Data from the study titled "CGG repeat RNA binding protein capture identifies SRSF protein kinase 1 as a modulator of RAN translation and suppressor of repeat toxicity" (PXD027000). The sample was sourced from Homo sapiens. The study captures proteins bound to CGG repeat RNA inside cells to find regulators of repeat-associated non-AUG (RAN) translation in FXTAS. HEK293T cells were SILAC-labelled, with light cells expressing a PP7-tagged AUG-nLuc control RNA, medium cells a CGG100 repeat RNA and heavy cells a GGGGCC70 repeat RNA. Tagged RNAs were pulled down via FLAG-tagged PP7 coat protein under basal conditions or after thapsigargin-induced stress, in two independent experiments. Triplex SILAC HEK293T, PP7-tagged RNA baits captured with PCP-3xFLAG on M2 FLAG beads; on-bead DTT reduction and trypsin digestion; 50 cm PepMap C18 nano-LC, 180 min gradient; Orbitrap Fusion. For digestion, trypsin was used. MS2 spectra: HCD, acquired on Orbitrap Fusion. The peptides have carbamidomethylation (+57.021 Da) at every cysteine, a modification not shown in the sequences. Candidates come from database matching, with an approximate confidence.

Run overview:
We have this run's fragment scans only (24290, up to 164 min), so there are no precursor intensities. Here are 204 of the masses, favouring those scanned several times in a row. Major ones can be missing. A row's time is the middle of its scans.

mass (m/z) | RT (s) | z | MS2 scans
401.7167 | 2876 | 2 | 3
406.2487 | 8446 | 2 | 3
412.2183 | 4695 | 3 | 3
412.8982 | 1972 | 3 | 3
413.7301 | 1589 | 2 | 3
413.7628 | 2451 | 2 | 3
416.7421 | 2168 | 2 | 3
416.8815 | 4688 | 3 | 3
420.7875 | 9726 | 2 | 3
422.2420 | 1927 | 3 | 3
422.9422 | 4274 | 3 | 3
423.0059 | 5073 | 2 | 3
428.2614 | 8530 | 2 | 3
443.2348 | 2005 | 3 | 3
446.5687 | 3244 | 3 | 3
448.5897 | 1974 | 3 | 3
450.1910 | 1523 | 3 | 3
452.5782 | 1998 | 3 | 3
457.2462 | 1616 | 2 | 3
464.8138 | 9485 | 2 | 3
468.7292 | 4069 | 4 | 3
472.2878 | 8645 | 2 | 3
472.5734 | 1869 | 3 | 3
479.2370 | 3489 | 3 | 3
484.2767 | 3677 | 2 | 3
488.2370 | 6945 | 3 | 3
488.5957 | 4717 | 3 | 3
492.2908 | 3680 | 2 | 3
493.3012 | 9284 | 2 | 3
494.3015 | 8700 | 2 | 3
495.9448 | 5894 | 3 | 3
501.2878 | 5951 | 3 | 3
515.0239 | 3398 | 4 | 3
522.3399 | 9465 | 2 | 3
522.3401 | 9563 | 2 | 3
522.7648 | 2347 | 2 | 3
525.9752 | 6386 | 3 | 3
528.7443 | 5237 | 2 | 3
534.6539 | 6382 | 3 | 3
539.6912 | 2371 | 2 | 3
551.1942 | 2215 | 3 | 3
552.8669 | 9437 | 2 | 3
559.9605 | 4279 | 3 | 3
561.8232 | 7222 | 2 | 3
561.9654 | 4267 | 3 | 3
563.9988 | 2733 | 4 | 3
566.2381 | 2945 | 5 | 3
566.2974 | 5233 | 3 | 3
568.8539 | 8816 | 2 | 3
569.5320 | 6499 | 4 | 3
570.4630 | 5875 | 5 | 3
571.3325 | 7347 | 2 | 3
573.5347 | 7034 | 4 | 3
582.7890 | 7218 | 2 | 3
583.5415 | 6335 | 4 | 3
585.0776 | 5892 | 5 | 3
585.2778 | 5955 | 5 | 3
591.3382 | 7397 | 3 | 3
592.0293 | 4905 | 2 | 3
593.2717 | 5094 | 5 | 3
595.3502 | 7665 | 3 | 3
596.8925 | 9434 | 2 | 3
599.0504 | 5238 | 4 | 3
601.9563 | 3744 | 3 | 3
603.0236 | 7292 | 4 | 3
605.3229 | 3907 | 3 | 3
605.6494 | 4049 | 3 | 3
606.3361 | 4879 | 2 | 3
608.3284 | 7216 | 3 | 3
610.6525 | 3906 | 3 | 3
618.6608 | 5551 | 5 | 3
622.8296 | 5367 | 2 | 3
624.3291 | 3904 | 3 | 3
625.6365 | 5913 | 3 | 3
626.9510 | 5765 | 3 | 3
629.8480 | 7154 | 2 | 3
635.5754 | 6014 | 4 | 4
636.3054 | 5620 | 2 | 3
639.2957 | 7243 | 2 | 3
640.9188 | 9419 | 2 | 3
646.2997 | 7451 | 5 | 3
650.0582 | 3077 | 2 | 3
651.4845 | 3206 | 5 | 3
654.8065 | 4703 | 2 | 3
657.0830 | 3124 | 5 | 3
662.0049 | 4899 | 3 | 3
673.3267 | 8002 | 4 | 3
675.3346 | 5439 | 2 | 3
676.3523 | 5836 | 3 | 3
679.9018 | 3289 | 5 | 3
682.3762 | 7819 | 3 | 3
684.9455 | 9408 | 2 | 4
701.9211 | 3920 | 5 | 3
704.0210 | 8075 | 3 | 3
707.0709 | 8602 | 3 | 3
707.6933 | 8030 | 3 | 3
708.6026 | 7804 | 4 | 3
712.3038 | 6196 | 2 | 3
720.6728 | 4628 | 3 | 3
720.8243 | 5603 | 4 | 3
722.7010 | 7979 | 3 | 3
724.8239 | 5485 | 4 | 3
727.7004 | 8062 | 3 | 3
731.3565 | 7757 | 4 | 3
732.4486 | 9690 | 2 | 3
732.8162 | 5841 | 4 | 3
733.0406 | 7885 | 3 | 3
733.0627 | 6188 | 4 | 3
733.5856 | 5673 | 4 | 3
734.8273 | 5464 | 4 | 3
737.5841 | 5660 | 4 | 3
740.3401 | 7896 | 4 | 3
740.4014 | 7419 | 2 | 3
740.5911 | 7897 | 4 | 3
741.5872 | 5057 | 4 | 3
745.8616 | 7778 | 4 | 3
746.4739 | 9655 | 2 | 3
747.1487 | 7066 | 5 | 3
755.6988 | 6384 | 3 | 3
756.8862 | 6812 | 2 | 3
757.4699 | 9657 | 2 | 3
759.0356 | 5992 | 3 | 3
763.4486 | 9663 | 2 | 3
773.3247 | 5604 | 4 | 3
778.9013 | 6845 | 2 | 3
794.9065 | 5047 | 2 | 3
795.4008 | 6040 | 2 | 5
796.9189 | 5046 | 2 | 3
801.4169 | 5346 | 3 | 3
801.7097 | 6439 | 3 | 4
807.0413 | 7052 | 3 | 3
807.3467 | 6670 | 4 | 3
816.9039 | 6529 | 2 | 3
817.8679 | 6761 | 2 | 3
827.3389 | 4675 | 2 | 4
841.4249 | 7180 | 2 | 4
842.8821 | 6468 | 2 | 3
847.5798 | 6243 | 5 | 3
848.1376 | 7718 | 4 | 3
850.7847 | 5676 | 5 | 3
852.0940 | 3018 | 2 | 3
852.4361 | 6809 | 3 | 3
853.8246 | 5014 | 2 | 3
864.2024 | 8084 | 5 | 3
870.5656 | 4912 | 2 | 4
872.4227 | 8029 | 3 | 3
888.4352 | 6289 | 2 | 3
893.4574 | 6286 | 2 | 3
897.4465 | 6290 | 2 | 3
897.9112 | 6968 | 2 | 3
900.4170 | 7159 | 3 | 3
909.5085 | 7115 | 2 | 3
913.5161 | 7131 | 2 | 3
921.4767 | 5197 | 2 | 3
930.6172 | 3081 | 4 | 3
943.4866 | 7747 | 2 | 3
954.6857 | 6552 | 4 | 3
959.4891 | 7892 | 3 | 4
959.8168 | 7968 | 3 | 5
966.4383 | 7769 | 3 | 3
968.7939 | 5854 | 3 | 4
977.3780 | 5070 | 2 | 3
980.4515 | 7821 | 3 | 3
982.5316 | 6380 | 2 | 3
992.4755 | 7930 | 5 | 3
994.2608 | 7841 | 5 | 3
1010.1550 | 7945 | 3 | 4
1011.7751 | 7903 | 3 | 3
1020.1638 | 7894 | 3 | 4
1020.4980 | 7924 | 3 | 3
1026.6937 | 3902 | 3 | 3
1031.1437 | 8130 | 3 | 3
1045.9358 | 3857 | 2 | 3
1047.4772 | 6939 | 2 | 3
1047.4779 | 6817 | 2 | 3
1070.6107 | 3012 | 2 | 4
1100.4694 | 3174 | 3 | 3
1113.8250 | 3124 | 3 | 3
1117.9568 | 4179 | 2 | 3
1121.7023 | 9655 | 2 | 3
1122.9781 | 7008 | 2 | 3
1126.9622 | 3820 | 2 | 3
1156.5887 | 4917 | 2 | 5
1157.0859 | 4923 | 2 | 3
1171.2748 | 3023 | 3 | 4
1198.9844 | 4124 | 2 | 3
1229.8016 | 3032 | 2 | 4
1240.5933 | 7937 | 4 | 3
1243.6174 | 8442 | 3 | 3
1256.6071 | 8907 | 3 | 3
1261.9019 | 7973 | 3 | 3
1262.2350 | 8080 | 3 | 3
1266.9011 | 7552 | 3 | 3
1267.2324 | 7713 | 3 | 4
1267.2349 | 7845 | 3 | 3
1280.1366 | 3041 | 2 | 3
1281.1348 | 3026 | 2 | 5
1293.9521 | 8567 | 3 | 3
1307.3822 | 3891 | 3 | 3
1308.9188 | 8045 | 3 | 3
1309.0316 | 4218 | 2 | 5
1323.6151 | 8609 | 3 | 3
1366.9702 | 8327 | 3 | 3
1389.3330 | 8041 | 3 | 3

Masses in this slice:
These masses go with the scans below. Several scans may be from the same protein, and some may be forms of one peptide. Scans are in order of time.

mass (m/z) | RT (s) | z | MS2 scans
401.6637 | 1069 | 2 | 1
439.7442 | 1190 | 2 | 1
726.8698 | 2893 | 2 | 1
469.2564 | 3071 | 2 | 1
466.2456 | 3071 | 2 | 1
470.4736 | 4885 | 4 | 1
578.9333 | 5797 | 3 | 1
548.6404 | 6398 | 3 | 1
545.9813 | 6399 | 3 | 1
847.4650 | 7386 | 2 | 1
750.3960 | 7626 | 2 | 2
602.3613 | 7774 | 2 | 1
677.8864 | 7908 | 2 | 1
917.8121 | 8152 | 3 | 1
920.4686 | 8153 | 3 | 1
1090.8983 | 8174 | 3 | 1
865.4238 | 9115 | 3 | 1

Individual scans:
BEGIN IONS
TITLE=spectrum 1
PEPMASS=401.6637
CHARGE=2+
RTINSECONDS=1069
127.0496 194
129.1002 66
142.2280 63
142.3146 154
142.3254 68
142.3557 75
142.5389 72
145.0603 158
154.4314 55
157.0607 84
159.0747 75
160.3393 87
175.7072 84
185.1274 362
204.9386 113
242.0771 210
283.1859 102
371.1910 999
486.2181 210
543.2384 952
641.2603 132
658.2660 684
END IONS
Assigned peaks: 371.1910 y3, 543.2384 y5, 658.2660 y6, 185.1274 y1, 242.0771 b3-H2O, 486.2181 y4, 127.0496 b2-H2O, 145.0603 b2
Best candidate: GSDGDGER[Label:13C(6)15N(4)], 0.99

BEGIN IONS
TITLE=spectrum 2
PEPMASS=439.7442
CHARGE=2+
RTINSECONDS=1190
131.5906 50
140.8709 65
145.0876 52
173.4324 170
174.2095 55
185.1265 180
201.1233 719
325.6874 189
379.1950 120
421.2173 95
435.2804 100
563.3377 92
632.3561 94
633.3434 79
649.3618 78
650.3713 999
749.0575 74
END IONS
Assigned peaks: 650.3713 y5, 201.1233 a2, 325.6874 y5(2+), 185.1265 y1, 435.2804 y3, 632.3561 y5-H2O, 563.3377 y4, 633.3434 y5-NH3
Best candidate: DISQNK[Label:13C(6)15N(2)]R[Label:13C(6)15N(4)], 0.99

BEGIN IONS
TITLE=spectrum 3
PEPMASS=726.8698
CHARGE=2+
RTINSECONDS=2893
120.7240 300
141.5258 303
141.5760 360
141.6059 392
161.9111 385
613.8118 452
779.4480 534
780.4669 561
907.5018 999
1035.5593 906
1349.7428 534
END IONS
Assigned peaks: 907.5018 y8, 1035.5593 y9, 779.4480 y7
Best candidate: ASMQQQQQLASAR[Label:13C(6)], 0.90

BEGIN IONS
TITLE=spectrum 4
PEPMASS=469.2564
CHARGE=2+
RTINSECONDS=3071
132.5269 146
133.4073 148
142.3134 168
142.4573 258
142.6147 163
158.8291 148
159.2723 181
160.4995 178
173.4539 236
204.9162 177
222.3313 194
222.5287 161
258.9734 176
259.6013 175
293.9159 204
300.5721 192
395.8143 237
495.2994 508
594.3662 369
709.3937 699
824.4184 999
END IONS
Assigned peaks: 824.4184 y7, 709.3937 y6, 495.2994 y4, 594.3662 y5
Best candidate: IDDVVNTR[Label:13C(6)], 0.99

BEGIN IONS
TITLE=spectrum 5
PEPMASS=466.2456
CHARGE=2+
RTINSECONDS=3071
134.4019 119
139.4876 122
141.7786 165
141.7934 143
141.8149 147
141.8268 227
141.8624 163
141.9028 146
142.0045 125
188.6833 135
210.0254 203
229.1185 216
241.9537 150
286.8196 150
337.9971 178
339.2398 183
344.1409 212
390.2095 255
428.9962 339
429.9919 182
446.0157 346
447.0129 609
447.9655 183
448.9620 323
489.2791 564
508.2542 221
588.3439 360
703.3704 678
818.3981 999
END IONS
Compared with scan 4, this peptide measures about 6.02 Da lighter. Shifted by that mass: that scan's y4 to 489.2791, y5 to 588.3439, y6 to 703.3704, y7 to 818.3981.
Assigned peaks: 818.3981 y7, 703.3704 y6, 489.2791 y4, 588.3439 y5, 390.2095 y3, 229.1185 b2, 344.1409 b3
Best candidate: IDDVVNTR, 0.99

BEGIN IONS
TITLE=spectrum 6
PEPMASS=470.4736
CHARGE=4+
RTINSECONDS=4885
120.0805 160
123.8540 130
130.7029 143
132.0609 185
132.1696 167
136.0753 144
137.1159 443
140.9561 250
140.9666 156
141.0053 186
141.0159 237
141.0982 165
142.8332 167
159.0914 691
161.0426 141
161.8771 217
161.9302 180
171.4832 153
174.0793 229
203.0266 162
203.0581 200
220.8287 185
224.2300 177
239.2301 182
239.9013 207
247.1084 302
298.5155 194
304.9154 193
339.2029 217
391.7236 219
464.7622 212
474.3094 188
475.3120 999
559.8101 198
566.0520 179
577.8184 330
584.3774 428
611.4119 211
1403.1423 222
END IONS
Assigned peaks: 475.3120 y4, 159.0914 W immonium, 137.1159 y1-H2O, 577.8184 y10(2+), 464.7622 y8(2+), 611.4119 y5, 136.0753 Y immonium
Best candidate: EYWMDPEGEMK[Label:13C(6)15N(2)]PGR[Label:13C(6)15N(4)]K[Label:13C(6)15N(2)], 0.80

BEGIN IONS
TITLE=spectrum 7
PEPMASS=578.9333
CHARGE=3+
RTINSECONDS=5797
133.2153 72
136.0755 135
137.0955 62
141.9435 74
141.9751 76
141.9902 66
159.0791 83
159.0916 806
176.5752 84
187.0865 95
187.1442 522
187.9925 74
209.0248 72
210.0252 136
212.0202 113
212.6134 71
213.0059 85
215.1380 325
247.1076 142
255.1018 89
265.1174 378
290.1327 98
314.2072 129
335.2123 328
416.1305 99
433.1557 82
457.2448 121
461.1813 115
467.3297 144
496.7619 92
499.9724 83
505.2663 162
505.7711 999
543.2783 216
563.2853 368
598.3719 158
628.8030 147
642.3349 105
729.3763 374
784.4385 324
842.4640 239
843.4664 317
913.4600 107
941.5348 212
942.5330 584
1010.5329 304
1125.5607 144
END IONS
Assigned peaks: 505.7711 y9(2+), 159.0916 W immonium, 265.1174 a2, 563.2853 y10(2+), 335.2123 y3, 784.4385 y7, 1010.5329 y9, 598.3719 y5, 628.8030 y11(2+), 1125.5607 y10, 467.3297 y4, 136.0755 Y immonium, 457.2448 y8(2+), 461.1813 b3-H2O, 496.7619 y9-H2O(2+), 433.1557 int WMD
Best candidate: EYWMDPEGEMK[Label:2H(4)]PGR[Label:13C(6)], 0.99

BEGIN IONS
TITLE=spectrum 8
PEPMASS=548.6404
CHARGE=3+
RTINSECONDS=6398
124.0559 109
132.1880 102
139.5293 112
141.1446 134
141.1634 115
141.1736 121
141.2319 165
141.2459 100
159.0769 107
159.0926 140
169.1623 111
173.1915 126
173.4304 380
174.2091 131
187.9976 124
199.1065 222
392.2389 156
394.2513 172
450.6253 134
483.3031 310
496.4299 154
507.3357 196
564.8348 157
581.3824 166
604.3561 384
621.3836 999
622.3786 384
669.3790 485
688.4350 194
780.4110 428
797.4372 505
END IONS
Assigned peaks: 621.3836 b6, 797.4372 y6, 669.3790 y5, 780.4110 y6-NH3, 604.3561 b6-NH3, 483.3031 y4, 507.3357 b5, 394.2513 b4, 159.0926 W immonium
Best candidate: K[Label:13C(6)15N(2)]GISLNPEQWSQLK[Label:13C(6)15N(2)], 0.90

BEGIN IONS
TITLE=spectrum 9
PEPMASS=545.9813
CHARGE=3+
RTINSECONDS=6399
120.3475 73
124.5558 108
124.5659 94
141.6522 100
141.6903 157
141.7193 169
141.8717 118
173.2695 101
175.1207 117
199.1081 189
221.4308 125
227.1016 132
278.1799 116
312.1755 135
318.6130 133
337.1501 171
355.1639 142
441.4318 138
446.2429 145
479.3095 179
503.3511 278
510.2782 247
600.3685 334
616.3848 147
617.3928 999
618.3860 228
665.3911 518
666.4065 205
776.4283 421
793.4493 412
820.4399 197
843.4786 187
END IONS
Assigned peaks: 617.3928 b6, 665.3911 y5, 776.4283 y6-NH3, 793.4493 y6, 600.3685 b6-NH3, 503.3511 b5, 510.2782 y8(2+), 199.1081 int PE-CO, 843.4786 b8, 479.3095 y4, 227.1016 int PE
Best candidate: K[Label:2H(4)]GISLNPEQWSQLK[Label:2H(4)], 0.85

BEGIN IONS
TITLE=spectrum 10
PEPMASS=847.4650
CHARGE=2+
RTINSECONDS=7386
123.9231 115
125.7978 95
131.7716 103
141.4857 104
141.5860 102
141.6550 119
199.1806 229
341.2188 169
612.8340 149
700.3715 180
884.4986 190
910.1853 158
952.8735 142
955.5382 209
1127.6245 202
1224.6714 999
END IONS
Assigned peaks: 1224.6714 y12, 199.1806 a2, 955.5382 y9, 1127.6245 y11, 884.4986 y8, 700.3715 y6, 341.2188 b3, 612.8340 y12(2+)
Best candidate: IINEPTAAAIAYGLDR[Label:13C(6)], 0.90

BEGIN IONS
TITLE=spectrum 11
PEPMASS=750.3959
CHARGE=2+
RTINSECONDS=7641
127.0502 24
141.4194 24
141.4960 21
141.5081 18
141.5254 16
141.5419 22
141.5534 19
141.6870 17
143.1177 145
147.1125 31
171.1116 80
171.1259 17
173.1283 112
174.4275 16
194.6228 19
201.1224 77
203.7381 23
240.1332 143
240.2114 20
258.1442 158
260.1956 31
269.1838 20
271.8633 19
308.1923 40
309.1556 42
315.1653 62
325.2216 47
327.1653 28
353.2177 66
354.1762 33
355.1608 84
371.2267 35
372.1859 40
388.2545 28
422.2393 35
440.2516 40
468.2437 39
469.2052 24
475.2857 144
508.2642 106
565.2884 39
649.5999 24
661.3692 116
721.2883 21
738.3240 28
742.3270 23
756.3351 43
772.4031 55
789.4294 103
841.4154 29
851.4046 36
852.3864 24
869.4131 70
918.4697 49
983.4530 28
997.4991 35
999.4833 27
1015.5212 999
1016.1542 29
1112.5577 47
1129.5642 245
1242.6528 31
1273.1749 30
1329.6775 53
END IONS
Assigned peaks: 1015.5212 y8, 1129.5642 y9, 258.1442 b3, 143.1177 a2, 475.2857 y4, 240.1332 b3-H2O, 661.3692 y5, 173.1283 int IS-CO, 508.2642 y8(2+), 789.4294 y6, 355.1608 int PEQ, 171.1116 b2, 201.1224 int IS, 353.2177 b4-H2O, 315.1653 int SLN, 772.4031 y6-NH3, 1329.6775 y11, 918.4697 y7, 1112.5577 b10, 756.3351 int PEQWSQ, 565.2884 y9(2+), 468.2437 b5-NH3, 371.2267 b4, 997.4991 y8-H2O, 147.1125 y1, 260.1956 y2, 1242.6528 y10, 388.2545 y3, 469.2052 int NPEQ
Best candidate: GISLNPEQWSQLK, 0.99

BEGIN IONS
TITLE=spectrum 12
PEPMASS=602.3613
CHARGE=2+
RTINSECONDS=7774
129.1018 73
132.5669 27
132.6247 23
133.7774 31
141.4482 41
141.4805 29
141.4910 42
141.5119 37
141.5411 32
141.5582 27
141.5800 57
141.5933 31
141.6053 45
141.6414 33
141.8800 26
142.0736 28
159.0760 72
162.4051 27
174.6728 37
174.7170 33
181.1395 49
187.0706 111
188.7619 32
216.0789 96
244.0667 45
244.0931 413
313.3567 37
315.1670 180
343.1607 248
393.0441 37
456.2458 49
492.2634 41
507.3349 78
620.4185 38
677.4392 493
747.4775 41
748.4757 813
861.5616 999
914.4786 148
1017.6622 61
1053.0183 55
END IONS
Assigned peaks: 861.5616 y8, 748.4757 y7, 677.4392 y6, 244.0931 b3, 343.1607 b4, 315.1670 a4, 187.0706 b2, 507.3349 y4, 159.0760 a2, 1017.6622 y10, 456.2458 b5, 181.1395 y1, 620.4185 y5
Best candidate: DAGVIAGLNVLR[Label:13C(6)], 0.99

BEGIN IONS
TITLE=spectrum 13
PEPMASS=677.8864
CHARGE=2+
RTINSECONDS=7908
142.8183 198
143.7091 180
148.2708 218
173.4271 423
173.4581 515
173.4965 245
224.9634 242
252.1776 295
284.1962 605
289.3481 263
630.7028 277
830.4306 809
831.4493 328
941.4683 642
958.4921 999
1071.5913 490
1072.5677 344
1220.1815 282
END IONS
Assigned peaks: 958.4921 y8, 830.4306 y7, 941.4683 y8-NH3, 284.1962 b3, 1071.5913 y9, 252.1776 y2
Best candidate: IGLIQFCLSAPK[Label:13C(6)15N(2)], 0.90

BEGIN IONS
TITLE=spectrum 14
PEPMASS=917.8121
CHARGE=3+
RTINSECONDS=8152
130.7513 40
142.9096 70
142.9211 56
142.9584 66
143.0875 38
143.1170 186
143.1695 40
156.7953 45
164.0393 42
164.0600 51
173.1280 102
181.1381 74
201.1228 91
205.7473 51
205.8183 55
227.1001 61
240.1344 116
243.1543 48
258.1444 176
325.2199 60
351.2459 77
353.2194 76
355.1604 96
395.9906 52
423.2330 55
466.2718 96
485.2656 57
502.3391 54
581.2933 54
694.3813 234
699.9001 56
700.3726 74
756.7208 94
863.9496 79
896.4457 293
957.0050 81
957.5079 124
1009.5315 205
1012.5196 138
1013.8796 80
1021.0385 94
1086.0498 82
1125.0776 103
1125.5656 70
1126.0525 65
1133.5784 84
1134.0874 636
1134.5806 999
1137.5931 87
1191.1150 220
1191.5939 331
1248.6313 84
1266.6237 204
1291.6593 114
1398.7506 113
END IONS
Relative to scan 11, this peptide measures about 1251.64 Da heavier. Recurring here: scan 11's b3. Shifted by that mass, divided by the ion's charge: scan 11's y1 to 1398.7506 (y12 here), y8(2+) to 1134.0874 (y19(2+) here), y9(2+) to 1191.1150 (y20(2+) here).
Assigned peaks: 1134.5806 b20-H2O(2+), 1134.0874 y19(2+), 896.4457 y8, 694.3813 y6, 1191.1150 y20(2+), 1009.5315 y9, 1266.6237 y11, 143.1170 a2, 258.1444 b3, 1012.5196 y17-NH3(2+), 957.5079 y16(2+) iso1, 240.1344 b3-H2O, 1398.7506 y12, 1125.0776 y19-H2O(2+), 173.1280 int IS-CO, 466.2718 y4, 355.1604 int PEQ, 1021.0385 y17(2+), 201.1228 int IS, 1137.5931 y10, 1248.6313 y11-H2O, 1086.0498 b19(2+), 957.0050 y16(2+), 863.9496 y15(2+), 351.2459 y3, 353.2194 b4-H2O, 181.1381 y1, 1125.5656 y19-NH3(2+), 485.2656 b5, 581.2933 y5
Best candidate: GISLNPEQWSQLK[Label:2H(4)]EQISDIDDAVR[Label:13C(6)], 0.99

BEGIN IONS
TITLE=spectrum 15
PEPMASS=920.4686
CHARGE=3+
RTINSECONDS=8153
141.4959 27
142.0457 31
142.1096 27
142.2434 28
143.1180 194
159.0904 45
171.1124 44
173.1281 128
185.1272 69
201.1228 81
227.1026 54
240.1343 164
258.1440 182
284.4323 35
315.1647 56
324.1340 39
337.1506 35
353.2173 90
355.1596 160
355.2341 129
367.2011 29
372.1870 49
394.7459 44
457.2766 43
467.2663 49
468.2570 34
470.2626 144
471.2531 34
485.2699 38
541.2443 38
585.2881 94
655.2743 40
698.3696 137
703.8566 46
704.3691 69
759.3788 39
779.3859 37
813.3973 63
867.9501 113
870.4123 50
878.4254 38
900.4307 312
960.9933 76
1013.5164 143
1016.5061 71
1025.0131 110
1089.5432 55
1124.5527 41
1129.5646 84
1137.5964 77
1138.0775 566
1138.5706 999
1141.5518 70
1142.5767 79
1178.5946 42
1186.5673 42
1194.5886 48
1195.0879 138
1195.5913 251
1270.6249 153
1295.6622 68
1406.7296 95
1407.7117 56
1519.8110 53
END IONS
Compared with scan 11, the neutral mass is about 1259.61 Da heavier. Recurring here: scan 11's b2 and b3. Moved by the same mass, divided by the ion's charge: that scan's y1 to 1406.7296 (y12 here), y2 to 1519.8110 (y13 here), y8(2+) to 1138.0775 (y19(2+) here), y9(2+) to 1195.0879 (y20(2+) here).
Assigned peaks: 1138.5706 y19(2+) iso1, 1138.0775 y19(2+), 900.4307 y8, 1195.5913 y20(2+) iso1, 143.1180 a2, 258.1440 b3, 240.1343 b3-H2O, 355.1596 int PEQ, 1270.6249 y11, 470.2626 y4, 1013.5164 y9, 1195.0879 y20(2+), 698.3696 y6, 355.2341 y3, 173.1281 int IS-CO, 867.9501 y15(2+), 1025.0131 y17(2+), 1406.7296 y12, 585.2881 y5, 353.2173 b4-H2O, 1129.5646 y19-NH3(2+), 201.1228 int IS, 960.9933 y16(2+), 1016.5061 y17-NH3(2+), 1141.5518 y10, 185.1272 y1, 813.3973 y7, 315.1647 int SLN, 1089.5432 y18(2+), 227.1026 int PE, 1519.8110 y13, 467.2663 b5-H2O, 1194.5886 b21-NH3(2+), 703.8566 y12(2+), 159.0904 W immonium, 171.1124 b2, 457.2766 a5, 1186.5673 y20-NH3(2+), 1124.5527 y10-NH3, 541.2443 int PEQW, 485.2699 b5, 337.1506 int PEQ-H2O
Best candidate: GISLNPEQWSQLK[Label:13C(6)15N(2)]EQISDIDDAVR[Label:13C(6)15N(4)], 0.99

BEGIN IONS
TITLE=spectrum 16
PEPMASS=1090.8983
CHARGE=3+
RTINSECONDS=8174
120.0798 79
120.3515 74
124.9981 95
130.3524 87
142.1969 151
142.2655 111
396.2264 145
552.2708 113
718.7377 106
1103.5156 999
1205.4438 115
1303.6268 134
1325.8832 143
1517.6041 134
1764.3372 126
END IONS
Assigned peaks: 1103.5156 y9, 396.2264 y3, 1303.6268 y11, 552.2708 y9(2+), 120.0798 F immonium
Best candidate: MK[Label:2H(4)]EIAEAYLGYPVTNAVITVPAYFNDSQR[Label:13C(6)], 0.60

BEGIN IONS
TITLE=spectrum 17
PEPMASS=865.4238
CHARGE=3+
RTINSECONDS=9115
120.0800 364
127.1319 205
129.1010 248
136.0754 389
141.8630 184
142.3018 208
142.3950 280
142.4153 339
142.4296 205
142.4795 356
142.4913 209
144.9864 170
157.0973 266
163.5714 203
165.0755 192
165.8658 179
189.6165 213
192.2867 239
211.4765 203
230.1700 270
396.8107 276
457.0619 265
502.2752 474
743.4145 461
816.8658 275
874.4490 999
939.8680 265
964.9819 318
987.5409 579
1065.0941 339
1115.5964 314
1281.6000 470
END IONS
Assigned peaks: 874.4490 y7, 987.5409 y8, 502.2752 y4, 743.4145 y6, 136.0754 Y immonium, 1115.5964 y9, 157.0973 b2, 129.1010 a2
Best candidate: GVDLDQLLDMSYEQLMQLYSAR[Label:13C(6)], 0.90

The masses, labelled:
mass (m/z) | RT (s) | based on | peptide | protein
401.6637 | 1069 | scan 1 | GSDGDGER[Label:13C(6)15N(4)] | IRS4
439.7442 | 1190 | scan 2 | DISQNK[Label:13C(6)15N(2)]R[Label:13C(6)15N(4)] | HSPA1A (or a close relative)
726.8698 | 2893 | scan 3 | ASMQQQQQLASAR[Label:13C(6)] | CHTOP
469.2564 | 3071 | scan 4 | IDDVVNTR[Label:13C(6)] | CCT4
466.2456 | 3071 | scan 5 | IDDVVNTR | CCT4
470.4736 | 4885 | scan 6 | EYWMDPEGEMK[Label:13C(6)15N(2)]PGR[Label:13C(6)15N(4)]K[Label:13C(6)15N(2)] (uncertain) | SUB1, if the peptide is right
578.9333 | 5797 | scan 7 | EYWMDPEGEMK[Label:2H(4)]PGR[Label:13C(6)] | SUB1
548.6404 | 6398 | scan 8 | K[Label:13C(6)15N(2)]GISLNPEQWSQLK[Label:13C(6)15N(2)] | SUB1
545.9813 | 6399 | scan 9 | K[Label:2H(4)]GISLNPEQWSQLK[Label:2H(4)] | SUB1
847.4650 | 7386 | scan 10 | IINEPTAAAIAYGLDR[Label:13C(6)] | HSPA1A (or a close relative)
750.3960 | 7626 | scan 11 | GISLNPEQWSQLK | SUB1
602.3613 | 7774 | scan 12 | DAGVIAGLNVLR[Label:13C(6)] | HSPA1A (or a close relative)
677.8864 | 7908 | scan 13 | IGLIQFCLSAPK[Label:13C(6)15N(2)] | CCT4
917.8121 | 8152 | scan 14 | GISLNPEQWSQLK[Label:2H(4)]EQISDIDDAVR[Label:13C(6)] | SUB1
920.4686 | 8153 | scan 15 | GISLNPEQWSQLK[Label:13C(6)15N(2)]EQISDIDDAVR[Label:13C(6)15N(4)] | SUB1
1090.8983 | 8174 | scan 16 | MK[Label:2H(4)]EIAEAYLGYPVTNAVITVPAYFNDSQR[Label:13C(6)] (uncertain) | HSPA1A, if the peptide is right
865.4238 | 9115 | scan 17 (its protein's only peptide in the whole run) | GVDLDQLLDMSYEQLMQLYSAR[Label:13C(6)] | RPS15 (rests on one peptide)

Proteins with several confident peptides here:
- Scans 2, 10 and 12: 3 peptides of Heat shock 70 kDa protein 1A (HSPA1A, P0DMV8). These scans cover residues 160-187 and 252-258 of its 641 residues. Each could also come from a close relative. Scan 16 may belong here too.
- Scans 4, 5 and 13: 2 peptides of T-complex protein 1 subunit delta (CCT4, P50991). These scans cover residues 246-257 and 532-539 of its 539 residues.
- Scans 7, 8, 9, 11, 14 and 15: 4 peptides of Activated RNA polymerase II transcriptional coactivator p15 (SUB1, P53999). These scans cover residues 87-125 of its 127 residues. Scan 6 may belong here too.